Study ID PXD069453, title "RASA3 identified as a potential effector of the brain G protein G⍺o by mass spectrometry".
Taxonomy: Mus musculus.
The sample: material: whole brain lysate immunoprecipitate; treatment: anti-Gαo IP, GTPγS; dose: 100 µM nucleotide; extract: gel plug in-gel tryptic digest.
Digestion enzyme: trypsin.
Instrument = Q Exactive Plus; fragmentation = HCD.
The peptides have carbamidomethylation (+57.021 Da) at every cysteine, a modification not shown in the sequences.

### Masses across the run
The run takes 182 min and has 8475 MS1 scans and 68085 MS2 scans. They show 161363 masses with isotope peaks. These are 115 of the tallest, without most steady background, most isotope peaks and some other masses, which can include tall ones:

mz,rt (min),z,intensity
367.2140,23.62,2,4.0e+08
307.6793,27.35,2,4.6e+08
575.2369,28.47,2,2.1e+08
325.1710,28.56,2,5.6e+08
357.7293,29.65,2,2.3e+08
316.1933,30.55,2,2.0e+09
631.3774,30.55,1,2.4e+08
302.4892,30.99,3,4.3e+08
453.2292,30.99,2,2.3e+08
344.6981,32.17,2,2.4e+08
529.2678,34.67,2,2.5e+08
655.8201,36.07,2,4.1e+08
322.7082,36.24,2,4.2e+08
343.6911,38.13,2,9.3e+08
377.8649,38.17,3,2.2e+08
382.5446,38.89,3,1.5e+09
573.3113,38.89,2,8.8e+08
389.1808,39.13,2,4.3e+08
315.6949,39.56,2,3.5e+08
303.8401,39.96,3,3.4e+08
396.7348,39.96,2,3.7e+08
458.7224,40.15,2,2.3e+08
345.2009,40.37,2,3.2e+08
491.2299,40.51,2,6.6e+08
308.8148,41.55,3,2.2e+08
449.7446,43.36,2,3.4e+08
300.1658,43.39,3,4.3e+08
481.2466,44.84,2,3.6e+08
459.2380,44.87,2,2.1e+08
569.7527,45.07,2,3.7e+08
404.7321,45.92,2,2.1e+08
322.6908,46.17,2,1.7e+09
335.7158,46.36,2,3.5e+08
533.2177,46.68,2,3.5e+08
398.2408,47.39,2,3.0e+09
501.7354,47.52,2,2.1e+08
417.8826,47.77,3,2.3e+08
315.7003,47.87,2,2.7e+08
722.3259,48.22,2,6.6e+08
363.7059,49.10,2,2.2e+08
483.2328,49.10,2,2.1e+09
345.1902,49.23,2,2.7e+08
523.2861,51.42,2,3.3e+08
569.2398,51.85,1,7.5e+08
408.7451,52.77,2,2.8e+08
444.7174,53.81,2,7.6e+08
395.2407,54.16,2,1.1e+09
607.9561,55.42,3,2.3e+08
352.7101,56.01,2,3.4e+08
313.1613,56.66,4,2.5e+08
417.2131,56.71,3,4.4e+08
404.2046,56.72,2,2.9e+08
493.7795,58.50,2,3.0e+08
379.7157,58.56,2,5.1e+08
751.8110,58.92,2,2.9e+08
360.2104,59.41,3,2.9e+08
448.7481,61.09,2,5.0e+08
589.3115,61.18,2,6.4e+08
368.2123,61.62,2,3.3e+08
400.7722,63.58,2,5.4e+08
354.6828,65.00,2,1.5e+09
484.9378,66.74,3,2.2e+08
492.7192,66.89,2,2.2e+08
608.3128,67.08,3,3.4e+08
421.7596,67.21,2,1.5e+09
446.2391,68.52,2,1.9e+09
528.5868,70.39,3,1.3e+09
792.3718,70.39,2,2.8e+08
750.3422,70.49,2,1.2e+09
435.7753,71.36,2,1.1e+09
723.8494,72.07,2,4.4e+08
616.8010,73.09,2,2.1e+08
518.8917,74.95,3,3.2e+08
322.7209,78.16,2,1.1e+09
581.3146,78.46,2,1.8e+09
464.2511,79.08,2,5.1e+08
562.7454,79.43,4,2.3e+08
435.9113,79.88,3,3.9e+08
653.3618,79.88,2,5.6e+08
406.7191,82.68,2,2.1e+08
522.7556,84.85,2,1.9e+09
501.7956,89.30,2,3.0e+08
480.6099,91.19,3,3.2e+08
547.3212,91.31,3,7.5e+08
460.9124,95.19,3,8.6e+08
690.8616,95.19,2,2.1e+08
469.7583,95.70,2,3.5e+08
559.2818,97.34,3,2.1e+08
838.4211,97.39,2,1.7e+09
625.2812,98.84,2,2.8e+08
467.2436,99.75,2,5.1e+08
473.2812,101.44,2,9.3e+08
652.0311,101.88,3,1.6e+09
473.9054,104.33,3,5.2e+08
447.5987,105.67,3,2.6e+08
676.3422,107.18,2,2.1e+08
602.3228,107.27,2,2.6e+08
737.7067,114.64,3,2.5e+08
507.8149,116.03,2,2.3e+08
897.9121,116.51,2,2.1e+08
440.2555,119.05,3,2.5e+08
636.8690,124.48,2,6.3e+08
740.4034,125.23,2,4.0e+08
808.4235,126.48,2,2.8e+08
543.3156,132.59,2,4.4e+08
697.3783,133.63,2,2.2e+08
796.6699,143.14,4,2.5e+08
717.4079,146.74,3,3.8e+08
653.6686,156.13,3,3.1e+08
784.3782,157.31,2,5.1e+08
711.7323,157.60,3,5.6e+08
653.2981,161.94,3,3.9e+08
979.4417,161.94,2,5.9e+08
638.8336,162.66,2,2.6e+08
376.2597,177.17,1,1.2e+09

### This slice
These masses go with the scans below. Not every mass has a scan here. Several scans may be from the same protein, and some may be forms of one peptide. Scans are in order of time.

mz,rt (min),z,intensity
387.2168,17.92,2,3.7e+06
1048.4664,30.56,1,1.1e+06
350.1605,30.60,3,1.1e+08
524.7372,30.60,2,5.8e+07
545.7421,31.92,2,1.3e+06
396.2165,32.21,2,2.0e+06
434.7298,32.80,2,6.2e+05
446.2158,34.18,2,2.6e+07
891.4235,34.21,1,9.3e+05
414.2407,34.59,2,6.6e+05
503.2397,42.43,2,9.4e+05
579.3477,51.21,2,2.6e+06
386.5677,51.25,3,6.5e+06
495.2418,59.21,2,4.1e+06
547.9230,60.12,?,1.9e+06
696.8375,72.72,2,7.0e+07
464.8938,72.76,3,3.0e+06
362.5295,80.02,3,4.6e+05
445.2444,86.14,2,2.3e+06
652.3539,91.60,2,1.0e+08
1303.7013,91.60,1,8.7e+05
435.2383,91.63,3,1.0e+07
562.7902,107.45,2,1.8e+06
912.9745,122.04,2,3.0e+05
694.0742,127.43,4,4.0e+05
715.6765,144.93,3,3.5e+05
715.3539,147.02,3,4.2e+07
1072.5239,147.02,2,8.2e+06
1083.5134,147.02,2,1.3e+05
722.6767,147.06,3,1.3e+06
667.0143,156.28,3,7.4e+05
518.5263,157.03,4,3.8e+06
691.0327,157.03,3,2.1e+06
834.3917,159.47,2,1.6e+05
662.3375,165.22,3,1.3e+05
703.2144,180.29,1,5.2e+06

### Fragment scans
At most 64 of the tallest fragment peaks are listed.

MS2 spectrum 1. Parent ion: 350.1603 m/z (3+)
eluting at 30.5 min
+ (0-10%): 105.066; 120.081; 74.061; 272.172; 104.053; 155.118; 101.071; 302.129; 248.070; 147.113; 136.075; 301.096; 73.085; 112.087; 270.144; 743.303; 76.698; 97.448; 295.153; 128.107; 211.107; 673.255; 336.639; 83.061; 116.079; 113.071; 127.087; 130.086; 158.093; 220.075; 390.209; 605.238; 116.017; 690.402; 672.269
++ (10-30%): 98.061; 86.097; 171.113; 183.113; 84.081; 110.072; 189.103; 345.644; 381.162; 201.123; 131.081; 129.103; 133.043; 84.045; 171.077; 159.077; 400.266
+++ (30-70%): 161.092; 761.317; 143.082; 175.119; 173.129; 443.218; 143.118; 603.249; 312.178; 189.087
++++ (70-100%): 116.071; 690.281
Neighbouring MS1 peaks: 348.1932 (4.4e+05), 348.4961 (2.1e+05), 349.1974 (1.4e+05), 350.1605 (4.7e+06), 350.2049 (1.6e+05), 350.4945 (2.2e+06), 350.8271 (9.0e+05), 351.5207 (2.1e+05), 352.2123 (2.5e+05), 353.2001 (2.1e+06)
Peak identities:
ion	m/z
y1	175.119
y2	312.178
y3	443.218
y4	603.249
y4++	302.129
y5	690.281
y5++	345.644
y6	761.317
y6++	381.162
b2	189.087
y1-NH3	158.093
y2-NH3	295.153
y5-H2O	672.269
y5-NH3	673.255
y5-H2O++	336.639
y6-H2O	743.303
b2-H2O	171.077
b3-H2O	270.144
a2	161.092
internal-AS-CO	131.081
internal-VA-CO	143.118
internal-AS	159.077
internal-VA	171.113
internal-TV-CO	173.129
internal-TV-H2O	183.113
internal-TV	201.123
internal-SC-CO	220.075
internal-SC	248.070
imm(T)	74.061
imm(M)	104.053
imm(H)	110.072
imm(R-NH3)	112.087
imm(C(cam))	133.043
ID: STVASCMHR (high)

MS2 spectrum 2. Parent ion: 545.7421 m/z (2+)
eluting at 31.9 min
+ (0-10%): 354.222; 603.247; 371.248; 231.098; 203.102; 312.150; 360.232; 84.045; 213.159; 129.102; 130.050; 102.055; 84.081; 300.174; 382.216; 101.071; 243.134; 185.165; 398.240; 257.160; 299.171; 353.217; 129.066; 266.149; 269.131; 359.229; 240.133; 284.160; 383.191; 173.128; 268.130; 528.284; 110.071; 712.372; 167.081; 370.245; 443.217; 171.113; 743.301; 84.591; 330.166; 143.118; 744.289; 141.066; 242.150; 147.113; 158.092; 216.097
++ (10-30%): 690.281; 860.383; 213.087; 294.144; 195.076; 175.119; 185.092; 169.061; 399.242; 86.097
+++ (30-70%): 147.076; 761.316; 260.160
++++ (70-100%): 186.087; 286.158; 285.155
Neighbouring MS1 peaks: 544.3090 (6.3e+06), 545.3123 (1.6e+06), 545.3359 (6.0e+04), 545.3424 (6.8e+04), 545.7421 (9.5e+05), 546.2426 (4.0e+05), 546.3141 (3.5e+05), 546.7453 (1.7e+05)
Compared with scan 1, this peptide measures about 42.01 Da heavier. Shared peaks include scan 1's y1, y3, y4, y5 and y6. Shifted by that mass: scan 1's b2 to 231.098.
Peak identities:
ion	m/z
y1	175.119
y3	443.217
y4	603.247
y5	690.281
y6	761.316
y7	860.383
b1	130.050
b2	231.098
b3	330.166
y1-NH3	158.092
y6-H2O	743.301
y6-NH3	744.289
b2-H2O	213.087
b4-H2O	383.191
a1	102.055
a2	203.102
imm(H)	110.071
ID: [+42.0106]-STVASCMHR (medium)

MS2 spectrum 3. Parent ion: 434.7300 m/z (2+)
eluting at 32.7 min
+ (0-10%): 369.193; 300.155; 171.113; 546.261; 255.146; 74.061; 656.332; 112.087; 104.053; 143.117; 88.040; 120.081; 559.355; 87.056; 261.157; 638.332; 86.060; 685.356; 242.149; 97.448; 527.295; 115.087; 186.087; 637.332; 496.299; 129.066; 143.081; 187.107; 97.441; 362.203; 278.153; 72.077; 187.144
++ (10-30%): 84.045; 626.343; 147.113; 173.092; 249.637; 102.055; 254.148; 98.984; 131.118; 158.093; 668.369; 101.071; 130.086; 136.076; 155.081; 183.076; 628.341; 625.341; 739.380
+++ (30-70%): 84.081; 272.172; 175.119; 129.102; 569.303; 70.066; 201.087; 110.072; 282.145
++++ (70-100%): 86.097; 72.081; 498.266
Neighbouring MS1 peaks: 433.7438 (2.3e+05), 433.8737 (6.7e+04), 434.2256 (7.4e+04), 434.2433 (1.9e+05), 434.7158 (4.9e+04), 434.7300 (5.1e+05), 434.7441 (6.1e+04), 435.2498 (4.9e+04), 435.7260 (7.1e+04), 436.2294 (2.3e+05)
Peak identities:
ion	m/z
y1	175.119
y2	272.172
y4	498.266
y4++	249.637
y5	569.303
y6	668.369
b2	201.087
b3	300.155
y1-NH3	158.093
y2-NH3	255.146
b2-H2O	183.076
b3-H2O	282.145
a1	102.055
a2	173.092
internal-AV-CO	143.117
internal-AV	171.113
internal-AVA	242.149
imm(P)	70.066
imm(V)	72.081
imm(E-H2O)	84.045
imm(R-NH3)	112.087
ID: EAVAPEPR (high)

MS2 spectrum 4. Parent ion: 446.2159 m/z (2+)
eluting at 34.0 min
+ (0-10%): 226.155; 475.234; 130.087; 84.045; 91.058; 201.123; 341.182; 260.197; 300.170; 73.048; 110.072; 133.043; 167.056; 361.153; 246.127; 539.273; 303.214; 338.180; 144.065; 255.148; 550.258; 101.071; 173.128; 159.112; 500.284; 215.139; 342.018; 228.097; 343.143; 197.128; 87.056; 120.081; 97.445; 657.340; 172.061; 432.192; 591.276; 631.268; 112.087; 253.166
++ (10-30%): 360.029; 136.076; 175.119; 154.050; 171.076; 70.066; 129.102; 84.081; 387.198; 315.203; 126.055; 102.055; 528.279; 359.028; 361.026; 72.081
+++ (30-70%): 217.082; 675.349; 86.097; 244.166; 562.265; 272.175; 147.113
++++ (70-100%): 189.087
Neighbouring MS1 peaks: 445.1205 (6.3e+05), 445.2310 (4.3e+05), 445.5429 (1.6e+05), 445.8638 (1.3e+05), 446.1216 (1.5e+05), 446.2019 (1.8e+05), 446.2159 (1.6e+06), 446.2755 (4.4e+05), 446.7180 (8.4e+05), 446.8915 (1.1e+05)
Peak identities:
ion	m/z
y1	147.113
y2	244.166
y3	315.203
y4	475.234
y5	562.265
y6	675.349
y6++	338.180
b2	217.082
y1-H2O	129.102
y1-NH3	130.087
y2-H2O	226.155
y6-H2O	657.340
a2	189.087
internal-LS-CO	173.128
internal-LS	201.123
internal-LSC-H2O	343.143
internal-LSC	361.153
internal-LSCA	432.192
imm(P)	70.066
imm(E-H2O)	84.045
imm(K-NH3)	84.081
imm(L/I)	86.097
imm(E)	102.055
imm(C(cam))	133.043
ID: SELSCAPK (high)

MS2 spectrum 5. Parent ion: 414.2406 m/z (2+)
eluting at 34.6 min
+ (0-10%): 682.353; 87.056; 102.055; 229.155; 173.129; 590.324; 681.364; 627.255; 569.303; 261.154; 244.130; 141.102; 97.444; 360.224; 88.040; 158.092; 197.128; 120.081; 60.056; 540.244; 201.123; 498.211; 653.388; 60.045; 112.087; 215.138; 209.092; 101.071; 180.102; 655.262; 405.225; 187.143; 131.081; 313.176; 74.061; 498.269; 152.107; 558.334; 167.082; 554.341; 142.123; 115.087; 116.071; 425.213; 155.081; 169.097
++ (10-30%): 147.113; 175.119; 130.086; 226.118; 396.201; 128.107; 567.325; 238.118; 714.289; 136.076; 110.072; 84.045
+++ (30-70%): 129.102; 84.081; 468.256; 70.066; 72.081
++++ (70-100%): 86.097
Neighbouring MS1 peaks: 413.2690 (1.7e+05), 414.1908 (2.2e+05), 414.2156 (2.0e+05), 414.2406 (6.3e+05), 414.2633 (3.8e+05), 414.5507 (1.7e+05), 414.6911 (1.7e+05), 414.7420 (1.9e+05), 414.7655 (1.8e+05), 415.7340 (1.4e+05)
Peak identities:
ion	m/z
y1	147.113
y2	261.154
y3	360.224
b4	468.256
b5	567.325
b6	681.364
y1-H2O	129.102
y1-NH3	130.086
y2-NH3	244.130
b4-NH3++	226.118
imm(V)	72.081
imm(K-NH3)	84.081
imm(L/I)	86.097
imm(N)	87.056
imm(D)	88.040
imm(R-NH3)	112.087
ID: [+26.0157]-RGLDVNK (medium)

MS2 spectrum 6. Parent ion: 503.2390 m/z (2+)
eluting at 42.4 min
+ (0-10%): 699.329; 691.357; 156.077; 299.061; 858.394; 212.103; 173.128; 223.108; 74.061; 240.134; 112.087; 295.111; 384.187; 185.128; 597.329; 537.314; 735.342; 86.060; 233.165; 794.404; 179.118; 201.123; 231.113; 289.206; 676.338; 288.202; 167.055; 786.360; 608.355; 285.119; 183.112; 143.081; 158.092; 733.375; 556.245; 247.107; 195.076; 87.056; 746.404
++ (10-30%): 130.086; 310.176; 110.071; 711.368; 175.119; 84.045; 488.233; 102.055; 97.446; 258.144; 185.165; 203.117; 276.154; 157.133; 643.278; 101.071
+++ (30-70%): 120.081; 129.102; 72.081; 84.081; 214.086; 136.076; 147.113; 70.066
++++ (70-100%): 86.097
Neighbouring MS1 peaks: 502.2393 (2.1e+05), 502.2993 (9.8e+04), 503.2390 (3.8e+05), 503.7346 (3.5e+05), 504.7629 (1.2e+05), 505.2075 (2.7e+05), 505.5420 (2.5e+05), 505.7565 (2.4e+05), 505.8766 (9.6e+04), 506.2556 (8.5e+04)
Peak identities:
ion	m/z
y1	147.113
y2	310.176
y5	597.329
y6	711.368
b2	295.111
y1-H2O	129.102
y1-NH3	130.086
y7-CH4SO	794.404
b2-CH4SO	231.113
imm(V)	72.081
imm(T)	74.061
imm(K-NH3)	84.081
imm(N)	87.056
imm(F)	120.081
imm(Y)	136.076
ID: FM[+15.9949]NSTVYK (high)
Further peaks fit a co-eluting peptide: KHSAILASPNPDEK [z=3] - y2 276.154, y4 488.233, b5 537.314, y6 699.329, y7 786.360

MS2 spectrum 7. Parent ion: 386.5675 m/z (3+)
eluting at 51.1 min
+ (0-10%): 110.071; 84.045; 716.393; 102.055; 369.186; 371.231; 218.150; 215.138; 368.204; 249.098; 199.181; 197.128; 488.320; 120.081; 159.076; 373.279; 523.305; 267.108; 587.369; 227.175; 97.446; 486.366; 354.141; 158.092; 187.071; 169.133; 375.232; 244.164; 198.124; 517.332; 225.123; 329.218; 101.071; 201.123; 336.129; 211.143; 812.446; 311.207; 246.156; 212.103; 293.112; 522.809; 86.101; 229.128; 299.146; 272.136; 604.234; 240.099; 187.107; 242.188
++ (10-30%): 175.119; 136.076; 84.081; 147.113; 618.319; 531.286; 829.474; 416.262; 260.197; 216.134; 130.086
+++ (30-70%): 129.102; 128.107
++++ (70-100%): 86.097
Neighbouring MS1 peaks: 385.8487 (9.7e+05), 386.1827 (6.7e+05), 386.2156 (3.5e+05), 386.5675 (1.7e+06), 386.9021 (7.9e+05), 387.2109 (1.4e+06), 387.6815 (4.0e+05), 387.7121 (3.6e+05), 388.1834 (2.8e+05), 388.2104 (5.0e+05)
Peak identities:
ion	m/z
y1	147.113
y2	218.150
y6	716.393
y7	829.474
y9++	522.809
b2	201.123
b3	329.218
y1-H2O	129.102
y1-NH3	130.086
y7-NH3	812.446
b3-H2O	311.207
internal-KLE	371.231
imm(E-H2O)	84.045
imm(K-NH3)	84.081
imm(L/I)	86.097
imm(Q)	101.071
imm(E)	102.055
ID: ISKLEQQLAK (high)

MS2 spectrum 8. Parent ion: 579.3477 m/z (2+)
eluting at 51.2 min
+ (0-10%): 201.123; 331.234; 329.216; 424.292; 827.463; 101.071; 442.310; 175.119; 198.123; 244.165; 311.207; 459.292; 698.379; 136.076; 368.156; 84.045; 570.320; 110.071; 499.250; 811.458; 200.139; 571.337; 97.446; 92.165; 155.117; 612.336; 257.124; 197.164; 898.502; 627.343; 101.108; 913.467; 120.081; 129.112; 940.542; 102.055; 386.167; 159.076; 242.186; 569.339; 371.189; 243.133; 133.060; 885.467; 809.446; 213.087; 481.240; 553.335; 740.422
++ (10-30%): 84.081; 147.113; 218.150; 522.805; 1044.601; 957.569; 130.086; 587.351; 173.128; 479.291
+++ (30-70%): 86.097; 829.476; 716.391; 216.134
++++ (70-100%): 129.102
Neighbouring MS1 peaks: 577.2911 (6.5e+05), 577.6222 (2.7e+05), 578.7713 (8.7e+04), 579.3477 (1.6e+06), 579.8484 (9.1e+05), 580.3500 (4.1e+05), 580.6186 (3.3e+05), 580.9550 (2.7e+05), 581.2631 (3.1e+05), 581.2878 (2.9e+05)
Same neutral mass as scan 7, at another charge and at about the same time. Shared peaks include scan 7's b2, b3, y1, y2, y6, y7 and y9++.
Peak identities:
ion	m/z
y1	147.113
y2	218.150
y3	331.234
y4	459.292
y5	587.351
y6	716.391
y7	829.476
y8	957.569
y8++	479.291
y9	1044.601
y9++	522.805
b2	201.123
b3	329.216
b5	571.337
b7	827.463
b8	940.542
y1-H2O	129.102
y1-NH3	130.086
y2-H2O	200.139
y5-NH3	570.320
y6-H2O	698.379
y7-H2O	811.458
b3-H2O	311.207
b4-H2O	424.292
b5-H2O	553.335
b7-H2O	809.446
a2	173.128
internal-SK-H2O	198.123
internal-SK	216.134
internal-KL	242.186
internal-LE	243.133
internal-QQ	257.124
internal-EQQ-H2O	368.156
internal-LEQ	371.189
internal-EQQ	386.167
internal-LEQQ	499.250
imm(E-H2O)	84.045
imm(K-NH3)	84.081
imm(L/I)	86.097
imm(Q)	101.071
imm(K)	101.108
imm(E)	102.055
ID: ISKLEQQLAK (high)

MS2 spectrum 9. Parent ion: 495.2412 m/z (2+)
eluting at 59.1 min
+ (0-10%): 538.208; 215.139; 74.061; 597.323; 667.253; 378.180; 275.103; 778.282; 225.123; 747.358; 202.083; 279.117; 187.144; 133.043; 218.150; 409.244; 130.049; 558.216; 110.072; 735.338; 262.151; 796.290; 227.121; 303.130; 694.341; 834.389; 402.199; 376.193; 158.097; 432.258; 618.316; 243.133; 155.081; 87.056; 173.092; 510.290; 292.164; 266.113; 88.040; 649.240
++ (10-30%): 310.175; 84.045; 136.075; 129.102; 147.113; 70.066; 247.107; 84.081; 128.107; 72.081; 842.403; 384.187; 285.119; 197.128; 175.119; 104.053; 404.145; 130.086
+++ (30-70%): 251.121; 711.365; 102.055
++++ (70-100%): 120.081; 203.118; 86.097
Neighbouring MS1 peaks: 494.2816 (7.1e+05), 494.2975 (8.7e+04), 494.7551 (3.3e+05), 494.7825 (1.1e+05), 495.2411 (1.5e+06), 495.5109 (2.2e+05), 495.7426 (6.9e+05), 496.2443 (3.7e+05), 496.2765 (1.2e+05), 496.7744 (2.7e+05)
Against scan 6, the neutral mass is about 16.00 Da lighter. The peaks in common include scan 6's y1, y2, y5 and y6. Moved by the same mass: scan 6's b2 to 279.117.
Peak identities:
ion	m/z
y1	147.113
y2	310.175
y3	409.244
y4	510.290
y5	597.323
y6	711.365
y7	842.403
b2	279.117
y1-H2O	129.102
y1-NH3	130.086
y2-H2O	292.164
y6-NH3	694.341
a2	251.121
internal-NST-H2O	285.119
internal-NST	303.130
internal-NSTV	402.199
imm(V)	72.081
imm(T)	74.061
imm(K-NH3)	84.081
imm(N)	87.056
imm(M)	104.053
imm(F)	120.081
imm(Y)	136.075
ID: FMNSTVYK (high)

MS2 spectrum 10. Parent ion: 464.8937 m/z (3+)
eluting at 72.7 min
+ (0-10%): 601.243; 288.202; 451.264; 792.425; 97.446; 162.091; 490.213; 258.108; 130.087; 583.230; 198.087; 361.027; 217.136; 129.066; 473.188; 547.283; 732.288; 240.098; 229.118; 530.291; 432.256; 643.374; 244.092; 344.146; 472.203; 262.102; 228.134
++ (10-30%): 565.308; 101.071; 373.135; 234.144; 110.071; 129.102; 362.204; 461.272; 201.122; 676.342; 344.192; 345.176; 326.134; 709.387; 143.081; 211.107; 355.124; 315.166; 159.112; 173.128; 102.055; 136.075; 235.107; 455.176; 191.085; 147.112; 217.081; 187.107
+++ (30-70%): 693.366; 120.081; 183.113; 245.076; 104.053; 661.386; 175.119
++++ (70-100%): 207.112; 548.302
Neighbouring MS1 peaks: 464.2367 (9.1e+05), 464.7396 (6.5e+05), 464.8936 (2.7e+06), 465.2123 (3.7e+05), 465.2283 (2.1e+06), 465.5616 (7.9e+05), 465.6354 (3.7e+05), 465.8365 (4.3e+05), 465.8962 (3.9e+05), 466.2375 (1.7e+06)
Peak identities:
ion	m/z
y1	147.112
y2	234.144
y3	362.204
y4	461.272
y5	548.302
y6	661.386
y7	792.425
b2	229.118
b3	344.146
b4	473.188
b5	601.243
b6	732.288
y1-H2O	129.102
y1-NH3	130.087
y3-H2O	344.192
y3-NH3	345.176
y5-H2O	530.291
y6-H2O	643.374
b2-H2O	211.107
b3-H2O	326.134
b4-H2O	455.176
b5-H2O	583.230
a1	102.055
a2	201.122
internal-SVQ	315.166
internal-DEQ-H2O	355.124
internal-DEQ	373.135
internal-VDEQ	472.203
imm(Q)	101.071
imm(M)	104.053
ID: EVDEQMLSVQSK (high)

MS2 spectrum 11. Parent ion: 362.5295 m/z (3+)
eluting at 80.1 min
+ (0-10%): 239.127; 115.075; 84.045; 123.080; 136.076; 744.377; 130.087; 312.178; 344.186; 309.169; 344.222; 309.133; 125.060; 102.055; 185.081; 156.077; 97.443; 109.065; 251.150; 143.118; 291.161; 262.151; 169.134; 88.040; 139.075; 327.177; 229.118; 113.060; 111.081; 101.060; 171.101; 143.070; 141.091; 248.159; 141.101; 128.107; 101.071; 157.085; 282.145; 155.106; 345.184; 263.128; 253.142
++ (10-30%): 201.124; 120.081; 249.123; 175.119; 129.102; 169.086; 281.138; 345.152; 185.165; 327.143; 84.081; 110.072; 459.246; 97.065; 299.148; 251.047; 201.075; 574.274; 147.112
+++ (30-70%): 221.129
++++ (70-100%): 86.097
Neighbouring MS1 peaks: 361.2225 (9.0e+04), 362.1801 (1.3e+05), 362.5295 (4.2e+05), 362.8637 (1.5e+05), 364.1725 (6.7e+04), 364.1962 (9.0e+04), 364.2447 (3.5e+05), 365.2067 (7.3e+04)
Peak identities:
ion	m/z
y1	175.119
y2	312.178
y3	459.246
y4	574.274
y5++	344.186
y6	744.377
a2	185.165
imm(E-H2O)	84.045
imm(L/I)	86.097
imm(D)	88.040
imm(E)	102.055
imm(H)	110.072
imm(F)	120.081
ID: LVEGLDFHR (fairly high)

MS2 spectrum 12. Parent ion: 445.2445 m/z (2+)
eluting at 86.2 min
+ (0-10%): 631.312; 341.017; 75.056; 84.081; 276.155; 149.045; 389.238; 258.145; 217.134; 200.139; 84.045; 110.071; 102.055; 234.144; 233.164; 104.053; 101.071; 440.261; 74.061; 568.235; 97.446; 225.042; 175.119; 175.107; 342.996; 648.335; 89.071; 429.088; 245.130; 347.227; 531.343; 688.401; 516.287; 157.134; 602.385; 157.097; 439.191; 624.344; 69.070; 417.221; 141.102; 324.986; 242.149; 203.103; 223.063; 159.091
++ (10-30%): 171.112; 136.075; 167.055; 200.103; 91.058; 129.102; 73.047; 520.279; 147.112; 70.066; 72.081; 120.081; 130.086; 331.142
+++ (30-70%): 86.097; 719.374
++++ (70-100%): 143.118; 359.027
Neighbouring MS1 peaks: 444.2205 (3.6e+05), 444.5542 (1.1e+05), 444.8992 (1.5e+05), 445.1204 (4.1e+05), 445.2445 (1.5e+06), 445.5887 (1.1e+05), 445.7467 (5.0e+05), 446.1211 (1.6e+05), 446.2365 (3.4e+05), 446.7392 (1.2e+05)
Peak identities:
ion	m/z
y1	147.112
y2	276.155
y3	389.238
y4	520.279
y5	648.335
y6	719.374
b2	171.112
b3	242.149
y1-H2O	129.102
y1-NH3	130.086
y2-H2O	258.145
y5-NH3	631.312
a2	143.118
internal-AQ	200.103
internal-ML-CO	217.134
internal-ML	245.130
internal-AQM	331.142
imm(E-H2O)	84.045
imm(K-NH3)	84.081
imm(L/I)	86.097
imm(Q)	101.071
imm(E)	102.055
imm(M)	104.053
ID: GIAQMLEK (high)

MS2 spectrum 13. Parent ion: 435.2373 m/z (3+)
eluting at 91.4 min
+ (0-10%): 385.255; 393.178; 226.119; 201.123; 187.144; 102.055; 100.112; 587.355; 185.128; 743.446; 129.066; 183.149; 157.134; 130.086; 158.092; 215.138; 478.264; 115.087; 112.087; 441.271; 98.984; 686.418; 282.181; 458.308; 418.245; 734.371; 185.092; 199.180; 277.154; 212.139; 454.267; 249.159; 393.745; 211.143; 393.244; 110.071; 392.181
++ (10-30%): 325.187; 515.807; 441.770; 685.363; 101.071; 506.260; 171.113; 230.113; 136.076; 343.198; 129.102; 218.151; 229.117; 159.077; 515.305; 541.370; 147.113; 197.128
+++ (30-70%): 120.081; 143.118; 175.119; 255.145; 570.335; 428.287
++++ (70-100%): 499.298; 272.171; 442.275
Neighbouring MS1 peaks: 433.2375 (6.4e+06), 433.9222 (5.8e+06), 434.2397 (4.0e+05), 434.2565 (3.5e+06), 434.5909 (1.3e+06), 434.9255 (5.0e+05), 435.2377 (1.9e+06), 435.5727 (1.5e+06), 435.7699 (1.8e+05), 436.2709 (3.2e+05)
Peak identities:
ion	m/z
y1	175.119
y2	272.171
y3	385.255
y4	442.275
y5	499.298
y6	570.335
y7	685.363
b2	215.138
b3	343.198
b4	506.260
b6	734.371
y1-NH3	158.092
y2-NH3	255.145
y6-NH3++	277.154
b2-H2O	197.128
b3-H2O	325.187
a2	187.144
a4	478.264
internal-AG	129.066
internal-GI-CO	143.118
internal-GI	171.113
internal-IP-CO	183.149
internal-LD-CO	201.123
internal-IP	211.143
internal-LD	229.117
internal-TQ	230.113
internal-YLD	392.181
internal-TQY	393.178
imm(Q)	101.071
imm(R-NH3)	112.087
imm(Y)	136.076
ID: ITQYLDAGGIPR (high)

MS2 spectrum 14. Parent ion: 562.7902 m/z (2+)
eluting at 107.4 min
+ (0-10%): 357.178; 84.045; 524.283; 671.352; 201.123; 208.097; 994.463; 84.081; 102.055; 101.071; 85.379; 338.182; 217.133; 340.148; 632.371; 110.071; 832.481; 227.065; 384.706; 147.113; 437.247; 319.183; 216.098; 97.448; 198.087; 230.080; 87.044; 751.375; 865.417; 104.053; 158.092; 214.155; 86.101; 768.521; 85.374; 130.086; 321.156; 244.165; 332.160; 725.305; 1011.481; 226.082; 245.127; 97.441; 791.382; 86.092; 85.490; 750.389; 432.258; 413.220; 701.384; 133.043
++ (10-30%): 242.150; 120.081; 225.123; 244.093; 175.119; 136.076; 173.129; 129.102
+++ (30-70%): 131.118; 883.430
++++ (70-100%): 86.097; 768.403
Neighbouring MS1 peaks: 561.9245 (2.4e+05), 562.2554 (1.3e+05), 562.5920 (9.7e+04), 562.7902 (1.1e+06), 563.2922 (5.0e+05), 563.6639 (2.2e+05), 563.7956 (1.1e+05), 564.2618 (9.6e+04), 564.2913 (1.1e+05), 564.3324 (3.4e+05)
Peak identities:
ion	m/z
y1	175.119
y2	338.182
y3	437.247
y4	524.283
y5	671.352
y6	768.403
y6++	384.706
y7	883.430
y8	1011.481
b2	242.150
b3	357.178
y1-NH3	158.092
y2-NH3	321.156
y6-H2O	750.389
y6-NH3	751.375
y7-H2O	865.417
y8-NH3	994.463
b2-NH3	225.123
b3-NH3	340.148
a2	214.155
internal-QD-CO	216.098
internal-PF-CO	217.133
internal-QD	244.093
internal-PF	245.127
internal-PFS	332.160
imm(Q-NH3)	84.045
imm(L/I)	86.097
imm(Q)	101.071
imm(F)	120.081
imm(Y)	136.076
ID: LQDPFSVYR (high)

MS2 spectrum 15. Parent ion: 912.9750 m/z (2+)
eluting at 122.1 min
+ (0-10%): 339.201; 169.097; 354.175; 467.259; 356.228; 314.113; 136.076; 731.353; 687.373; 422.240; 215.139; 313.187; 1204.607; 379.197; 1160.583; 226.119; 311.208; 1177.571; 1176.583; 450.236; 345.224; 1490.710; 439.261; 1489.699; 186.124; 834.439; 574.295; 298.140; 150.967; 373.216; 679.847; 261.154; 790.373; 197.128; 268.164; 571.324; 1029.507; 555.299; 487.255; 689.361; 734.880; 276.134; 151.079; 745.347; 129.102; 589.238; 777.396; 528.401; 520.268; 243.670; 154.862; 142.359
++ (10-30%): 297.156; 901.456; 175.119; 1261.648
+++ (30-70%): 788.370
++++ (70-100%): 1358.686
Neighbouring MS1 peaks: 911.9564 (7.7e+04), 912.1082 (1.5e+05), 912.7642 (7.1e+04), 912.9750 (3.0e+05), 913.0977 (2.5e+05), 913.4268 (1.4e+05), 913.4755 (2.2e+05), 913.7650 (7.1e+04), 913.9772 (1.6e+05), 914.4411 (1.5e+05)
Peak identities:
ion	m/z
y1	175.119
y3	373.216
y4	487.255
y5	574.295
y6	687.373
y7	834.439
y10	1204.607
y11	1261.648
y12	1358.686
y12++	679.847
b3	268.164
b4	339.201
b5	467.259
y13-H2O++	734.880
b5-NH3	450.236
a4	311.208
a5	439.261
internal-PA	169.097
internal-QP	226.119
internal-PAQ	297.156
internal-GPAQ	354.175
ID: LGPAQPGPCLFLSNPTR (high)

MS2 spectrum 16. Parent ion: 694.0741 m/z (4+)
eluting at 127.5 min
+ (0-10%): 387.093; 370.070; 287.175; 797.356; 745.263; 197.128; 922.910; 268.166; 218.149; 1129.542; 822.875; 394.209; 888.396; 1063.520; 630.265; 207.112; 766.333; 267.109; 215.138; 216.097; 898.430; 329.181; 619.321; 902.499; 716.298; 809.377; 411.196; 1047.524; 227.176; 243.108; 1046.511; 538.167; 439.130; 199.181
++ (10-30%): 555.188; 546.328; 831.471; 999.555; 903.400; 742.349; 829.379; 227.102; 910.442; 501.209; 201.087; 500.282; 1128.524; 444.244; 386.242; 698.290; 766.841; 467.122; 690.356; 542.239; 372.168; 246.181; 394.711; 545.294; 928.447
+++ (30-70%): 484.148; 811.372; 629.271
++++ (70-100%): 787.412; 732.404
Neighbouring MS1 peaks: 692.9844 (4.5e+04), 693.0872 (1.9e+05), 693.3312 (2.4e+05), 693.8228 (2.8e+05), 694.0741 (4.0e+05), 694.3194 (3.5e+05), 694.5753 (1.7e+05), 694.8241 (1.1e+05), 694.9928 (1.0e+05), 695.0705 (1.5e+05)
Peak identities:
ion	m/z
y2	246.181
b3	372.168
b4	501.209
b5	629.271
b6	742.349
b7	829.379
b8	928.447
b10	1128.524
b7-H2O	811.372
b8-H2O	910.442
b16-H2O++	903.400
a2	207.112
internal-QLS	329.181
ID: AYHEQLSVAEITSSCFEPNSQM[+15.9949]VK picked at isotope +2 (medium) / AYHEQLSVAEITSSCFEP[+15.9949]NSQMVK picked at isotope +2 (very low)
The fragments leave the site open.

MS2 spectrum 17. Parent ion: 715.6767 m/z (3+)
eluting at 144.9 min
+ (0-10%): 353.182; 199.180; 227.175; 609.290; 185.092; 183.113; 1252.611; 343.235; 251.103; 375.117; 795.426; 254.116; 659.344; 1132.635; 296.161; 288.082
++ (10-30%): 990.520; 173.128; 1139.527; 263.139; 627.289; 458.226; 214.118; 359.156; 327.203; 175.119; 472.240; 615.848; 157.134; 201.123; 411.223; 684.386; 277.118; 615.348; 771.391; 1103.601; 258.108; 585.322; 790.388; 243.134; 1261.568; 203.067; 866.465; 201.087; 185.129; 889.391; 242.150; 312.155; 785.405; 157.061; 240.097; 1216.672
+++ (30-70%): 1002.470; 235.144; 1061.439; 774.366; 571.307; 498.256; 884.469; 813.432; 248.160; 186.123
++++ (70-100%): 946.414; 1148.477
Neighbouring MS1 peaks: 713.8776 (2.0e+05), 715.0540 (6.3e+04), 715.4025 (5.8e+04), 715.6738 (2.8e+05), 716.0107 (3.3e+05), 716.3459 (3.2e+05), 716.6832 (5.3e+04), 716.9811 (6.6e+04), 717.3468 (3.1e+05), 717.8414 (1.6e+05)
Peak identities:
ion	m/z
y2	248.160
y3	411.223
y4	498.256
y5	627.289
y6	774.366
y7	889.391
y8	946.414
y9	1061.439
y10	1148.477
y11	1261.568
b2	201.123
b4	458.226
b5	571.307
b6	684.386
b7	813.432
b8	884.469
y5-H2O	609.290
b2-H2O	183.113
b3-H2O	312.155
b7-H2O	795.426
b8-H2O	866.465
a2	173.128
internal-AI-CO	157.134
internal-AI	185.129
internal-LI-CO	199.180
internal-EA	201.087
internal-SN[+0.9840]	203.067
internal-LI	227.175
internal-EQ-H2O	240.097
internal-QL	242.150
internal-IE	243.134
internal-SY	251.103
internal-EQ	258.108
internal-FE	277.118
internal-N[+0.9840]GD	288.082
internal-TEQ	359.156
internal-SN[+0.9840]GD	375.117
internal-TEQL	472.240
ID: VTEQLIEAISN[+0.9840]GDFESYTK (high)

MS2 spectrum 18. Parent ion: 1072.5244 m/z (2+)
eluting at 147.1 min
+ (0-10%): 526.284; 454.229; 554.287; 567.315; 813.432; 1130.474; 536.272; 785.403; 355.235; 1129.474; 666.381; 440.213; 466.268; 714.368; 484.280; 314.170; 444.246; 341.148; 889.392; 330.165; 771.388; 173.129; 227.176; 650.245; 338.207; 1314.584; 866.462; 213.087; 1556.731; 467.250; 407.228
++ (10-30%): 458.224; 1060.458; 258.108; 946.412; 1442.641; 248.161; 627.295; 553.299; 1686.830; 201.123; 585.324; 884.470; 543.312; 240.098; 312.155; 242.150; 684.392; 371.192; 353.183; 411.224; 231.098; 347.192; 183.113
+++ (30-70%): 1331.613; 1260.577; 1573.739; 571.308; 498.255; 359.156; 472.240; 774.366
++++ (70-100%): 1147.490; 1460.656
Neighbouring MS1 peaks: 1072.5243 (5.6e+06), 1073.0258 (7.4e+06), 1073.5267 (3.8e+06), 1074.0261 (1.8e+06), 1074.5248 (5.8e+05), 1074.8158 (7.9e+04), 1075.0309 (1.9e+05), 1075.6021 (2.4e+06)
Relative to scan 17, the neutral mass is about 0.97 Da lighter. The peaks in common include scan 17's b8, y2, y3, y4, y5, y6, y7 and y8. Moved by the same mass: that scan's y9 to 1060.458, y10 to 1147.490, y11 to 1260.577.
Peak identities:
ion	m/z
y2	248.161
y3	411.224
y4	498.255
y5	627.295
y6	774.366
y7	889.392
y8	946.412
y9	1060.458
y10	1147.490
y11	1260.577
y12	1331.613
y13	1460.656
y14	1573.739
y15	1686.830
b2	201.123
b3	330.165
b4	458.224
b5	571.308
b6	684.392
b7	813.432
b8	884.470
y10-H2O	1129.474
y10-NH3	1130.474
y12-NH3	1314.584
y13-H2O	1442.641
b2-H2O	183.113
b3-H2O	312.155
b4-H2O	440.213
b5-H2O	553.299
b5-NH3	554.287
b6-H2O	666.381
b8-H2O	866.462
a2	173.129
a5	543.312
internal-TE-H2O	213.087
internal-LI	227.176
internal-TE	231.098
internal-EQ-H2O	240.098
internal-QL	242.150
internal-EQ	258.108
internal-IEA	314.170
internal-TEQ-H2O	341.148
internal-EQL-H2O	353.183
internal-QLI	355.235
internal-TEQ	359.156
internal-EQL	371.192
internal-TEQL	472.240
ID: VTEQLIEAISNGDFESYTK (high)

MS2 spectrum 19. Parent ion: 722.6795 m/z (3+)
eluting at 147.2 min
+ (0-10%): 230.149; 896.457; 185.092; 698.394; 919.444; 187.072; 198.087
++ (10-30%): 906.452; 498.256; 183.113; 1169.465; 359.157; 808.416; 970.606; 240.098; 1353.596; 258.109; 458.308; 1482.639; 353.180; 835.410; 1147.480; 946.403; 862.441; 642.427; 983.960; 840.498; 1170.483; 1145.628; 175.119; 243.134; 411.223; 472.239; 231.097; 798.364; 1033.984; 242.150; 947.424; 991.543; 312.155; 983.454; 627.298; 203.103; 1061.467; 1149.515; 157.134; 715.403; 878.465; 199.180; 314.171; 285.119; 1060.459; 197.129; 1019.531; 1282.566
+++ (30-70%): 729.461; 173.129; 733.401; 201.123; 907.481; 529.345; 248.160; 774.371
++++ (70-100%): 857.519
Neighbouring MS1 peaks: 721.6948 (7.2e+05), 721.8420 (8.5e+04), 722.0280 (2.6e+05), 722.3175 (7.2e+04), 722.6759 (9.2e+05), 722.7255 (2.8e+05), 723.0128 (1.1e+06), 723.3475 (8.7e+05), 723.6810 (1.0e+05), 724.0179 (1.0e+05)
Relative to scan 18, the neutral mass is about 21.98 Da heavier. Shared peaks include that scan's y2, y3, y4, y5, y6, y8, y9 and y10. Moved by the same mass: scan 18's b7 to 835.410, b8 to 906.452, y13 to 1482.639.
Peak identities:
ion	m/z
y2	248.160
y3	411.223
y4	498.256
y5	627.298
y6	774.371
y8	946.403
y9	1060.459
y10	1147.480
y13	1482.639
y14++	798.364
y17++	983.454
y18++	1033.984
b2	201.123
b7	835.410
b8	906.452
b9	1019.531
y2-H2O	230.149
b2-H2O	183.113
b3-H2O	312.155
a2	173.129
a9	991.543
internal-TEQ	359.157
internal-TEQL	472.239
y17++ 13C	983.960
y9 13C	1061.467
ID: VTEQLIEAISNGDFESYTK with a sodium ion in place of a proton (+21.982 Da); the site is not settled (fairly high)

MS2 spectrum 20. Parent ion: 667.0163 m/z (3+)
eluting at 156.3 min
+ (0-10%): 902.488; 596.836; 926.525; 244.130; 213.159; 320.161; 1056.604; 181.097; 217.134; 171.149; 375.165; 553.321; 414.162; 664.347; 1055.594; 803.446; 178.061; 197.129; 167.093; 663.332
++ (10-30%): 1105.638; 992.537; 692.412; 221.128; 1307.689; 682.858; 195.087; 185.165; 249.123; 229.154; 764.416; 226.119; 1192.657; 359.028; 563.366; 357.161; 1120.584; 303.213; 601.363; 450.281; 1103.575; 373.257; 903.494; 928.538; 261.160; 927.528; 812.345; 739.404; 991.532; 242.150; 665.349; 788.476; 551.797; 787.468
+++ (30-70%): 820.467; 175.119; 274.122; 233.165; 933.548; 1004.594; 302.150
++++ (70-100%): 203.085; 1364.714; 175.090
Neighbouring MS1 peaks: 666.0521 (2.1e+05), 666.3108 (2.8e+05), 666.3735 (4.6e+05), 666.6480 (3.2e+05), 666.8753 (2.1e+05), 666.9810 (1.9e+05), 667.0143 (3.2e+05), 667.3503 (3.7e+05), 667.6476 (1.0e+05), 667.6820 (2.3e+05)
Peak identities:
ion	m/z
y1	175.119
y2	303.213
y3	450.281
y4	563.366
y5	692.412
y6	820.467
y7	933.548
y8	1004.594
y9	1105.638
y9++	553.321
y10	1192.657
y10++	596.836
y11	1307.689
y12	1364.714
y12++	682.858
y13++	739.404
b2	203.085
b3	274.122
b4	375.165
y3-NH3++	217.134
y6-NH3	803.446
b4-H2O	357.161
a2	175.090
internal-TF-CO	221.128
internal-AAT-H2O	226.119
internal-FI-CO	233.165
internal-IQ	242.150
internal-AAT	244.130
internal-TF	249.123
internal-FI	261.160
internal-ATF-H2O	302.150
internal-ATF	320.161
ID: MAATFIGN[+0.9840]STAIQELFKR (high)

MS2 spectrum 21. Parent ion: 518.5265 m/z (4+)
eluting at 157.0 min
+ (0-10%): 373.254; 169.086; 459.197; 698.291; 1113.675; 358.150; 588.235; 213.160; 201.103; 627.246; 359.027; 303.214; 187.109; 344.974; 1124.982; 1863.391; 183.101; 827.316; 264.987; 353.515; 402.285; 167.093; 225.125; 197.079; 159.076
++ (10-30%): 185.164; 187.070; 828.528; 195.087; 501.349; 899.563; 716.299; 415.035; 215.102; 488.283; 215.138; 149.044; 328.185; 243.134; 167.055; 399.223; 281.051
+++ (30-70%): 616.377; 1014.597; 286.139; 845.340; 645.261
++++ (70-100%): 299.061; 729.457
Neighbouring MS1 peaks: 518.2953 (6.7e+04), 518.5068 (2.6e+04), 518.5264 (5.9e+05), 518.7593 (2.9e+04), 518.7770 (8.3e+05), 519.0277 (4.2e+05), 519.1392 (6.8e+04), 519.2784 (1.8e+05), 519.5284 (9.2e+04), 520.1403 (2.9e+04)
Peak identities:
ion	m/z
y2	303.214
y3	402.285
y4	501.349
y5	616.377
y6	729.457
y7	828.528
y8	899.563
y9	1014.597
b2	195.087
b3	358.150
b4	459.197
b5	588.235
b6	645.261
b7	716.299
b8	845.340
b6-H2O	627.246
b7-H2O	698.291
a2	167.093
internal-EG-CO	159.076
internal-LV-CO	185.164
internal-EG	187.070
internal-VD-CO	187.109
internal-LV	213.160
internal-VD	215.102
internal-EL-CO	215.138
internal-EL-H2O	225.125
internal-EL	243.134
internal-VDA	286.139
internal-LVD	328.185
internal-LVDA	399.223
ID: GHYTEGAELVDAVLDVVRK (high)

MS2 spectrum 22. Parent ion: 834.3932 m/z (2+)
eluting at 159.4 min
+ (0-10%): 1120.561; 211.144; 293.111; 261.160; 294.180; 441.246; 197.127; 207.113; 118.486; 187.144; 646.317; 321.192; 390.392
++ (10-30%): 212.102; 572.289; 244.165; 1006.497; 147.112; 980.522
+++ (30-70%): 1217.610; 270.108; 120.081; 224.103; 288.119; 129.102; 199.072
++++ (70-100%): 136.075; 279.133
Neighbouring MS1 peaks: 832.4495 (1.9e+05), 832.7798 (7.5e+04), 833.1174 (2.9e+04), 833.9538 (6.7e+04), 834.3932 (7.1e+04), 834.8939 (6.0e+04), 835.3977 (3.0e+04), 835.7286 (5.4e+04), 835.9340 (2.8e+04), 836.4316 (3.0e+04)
Peak identities:
ion	m/z
y1	147.112
y2	294.180
y3	441.246
y4	572.289
y8	1006.497
y9	1120.561
y10	1217.610
b3	288.119
y1-H2O	129.102
b2-H2O	199.072
b3-H2O	270.108
internal-PN	212.102
internal-LF	261.160
internal-PNSSLF	646.317
imm(F)	120.081
imm(Y)	136.075
ID: ESAYPNSSLFMFFK (high)

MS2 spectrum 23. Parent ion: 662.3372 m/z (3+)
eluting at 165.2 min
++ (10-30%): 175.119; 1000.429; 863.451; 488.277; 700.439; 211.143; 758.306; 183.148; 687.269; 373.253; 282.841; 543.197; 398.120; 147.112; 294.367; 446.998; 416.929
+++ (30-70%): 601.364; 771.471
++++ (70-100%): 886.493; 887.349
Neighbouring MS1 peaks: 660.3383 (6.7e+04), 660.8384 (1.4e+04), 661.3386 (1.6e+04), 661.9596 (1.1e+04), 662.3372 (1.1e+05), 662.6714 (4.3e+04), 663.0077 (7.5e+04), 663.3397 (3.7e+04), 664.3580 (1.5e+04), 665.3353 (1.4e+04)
Peak identities:
ion	m/z
y1	175.119
y3	373.253
y4	488.277
y5	601.364
y6	700.439
y7	771.471
y8	886.493
b6	687.269
b7	758.306
b8	887.349
b9	1000.429
ID: [+42.0106]-GHYTEGAELVDAVLDVVR (medium)

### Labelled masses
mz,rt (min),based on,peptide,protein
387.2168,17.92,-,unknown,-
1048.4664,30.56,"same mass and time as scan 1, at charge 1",STVASCMHR,Camk2a
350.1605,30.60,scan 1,STVASCMHR,Camk2a
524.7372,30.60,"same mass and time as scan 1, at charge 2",STVASCMHR,Camk2a
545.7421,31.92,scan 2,[+42.0106]-STVASCMHR (uncertain),"Camk2a, if the peptide is right"
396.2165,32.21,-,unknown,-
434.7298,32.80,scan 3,EAVAPEPR,Ica1
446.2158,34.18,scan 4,SELSCAPK,Coro1c
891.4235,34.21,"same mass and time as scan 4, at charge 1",SELSCAPK,Coro1c
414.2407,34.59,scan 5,[+26.0157]-RGLDVNK (uncertain),"Coro1c, if the peptide is right"
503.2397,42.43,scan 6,FM[+15.9949]NSTVYK,Rgs20
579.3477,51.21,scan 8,ISKLEQQLAK,Coro1c
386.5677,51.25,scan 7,ISKLEQQLAK,Coro1c
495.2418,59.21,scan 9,FMNSTVYK,Rgs20
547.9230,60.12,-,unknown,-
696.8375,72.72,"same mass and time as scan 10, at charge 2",EVDEQMLSVQSK,Tubb4a
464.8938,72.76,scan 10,EVDEQMLSVQSK,Tubb4a
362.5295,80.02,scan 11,LVEGLDFHR,Camk2a
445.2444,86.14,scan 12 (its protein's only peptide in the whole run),GIAQMLEK,Csnk2b (rests on one peptide)
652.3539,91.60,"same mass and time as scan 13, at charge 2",ITQYLDAGGIPR,Camk2a
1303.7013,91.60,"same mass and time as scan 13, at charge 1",ITQYLDAGGIPR,Camk2a
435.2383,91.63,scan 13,ITQYLDAGGIPR,Camk2a
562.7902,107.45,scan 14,LQDPFSVYR,Sdhb
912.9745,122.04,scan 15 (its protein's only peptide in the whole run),LGPAQPGPCLFLSNPTR,Mapk8ip2 (rests on one peptide)
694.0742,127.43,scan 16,AYHEQLSVAEITSSCFEPNSQM[+15.9949]VK picked at isotope +2 (site uncertain),Tuba8
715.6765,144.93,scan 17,VTEQLIEAISN[+0.9840]GDFESYTK,Camk2a
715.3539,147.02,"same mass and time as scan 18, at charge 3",VTEQLIEAISNGDFESYTK,Camk2a
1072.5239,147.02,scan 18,VTEQLIEAISNGDFESYTK,Camk2a
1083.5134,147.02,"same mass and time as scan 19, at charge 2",VTEQLIEAISNGDFESYTK + a sodium ion in place of a proton (+21.982 Da) (site open),Camk2a
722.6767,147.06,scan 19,"VTEQLIEAISNGDFESYTK plus a sodium ion in place of a proton (+21.982 Da), site not determined",Camk2a
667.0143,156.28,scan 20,MAATFIGN[+0.9840]STAIQELFKR,Tubb4a
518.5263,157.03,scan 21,GHYTEGAELVDAVLDVVRK,Tubb4a
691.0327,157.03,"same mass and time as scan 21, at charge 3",GHYTEGAELVDAVLDVVRK,Tubb4a
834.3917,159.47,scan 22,ESAYPNSSLFMFFK,Ttc39c
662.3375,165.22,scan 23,[+42.0106]-GHYTEGAELVDAVLDVVR (uncertain),"Tubb4a, if the peptide is right"
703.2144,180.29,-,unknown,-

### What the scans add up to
- Scans 1, 11, 13, 17, 18 and 19: 4 peptides of Calcium/calmodulin-dependent protein kinase type II subunit alpha (Camk2a, P11798). These scans cover residues 275-283, 353-371, 388-396 and 434-445 of its 478 residues. Scan 2 may belong here too.
- Scans 4, 7 and 8: 2 peptides of Coronin-1C (Coro1c, Q9WUM4). These scans cover residues 420-427 and 462-471 of its 474 residues. Scan 5 may belong here too.
- Scans 10, 20 and 21: 3 peptides of Tubulin beta-4A chain (Tubb4a, Q9D6F9). These scans cover residues 104-122, 325-336 and 363-380 of its 444 residues. Scan 23 may belong here too.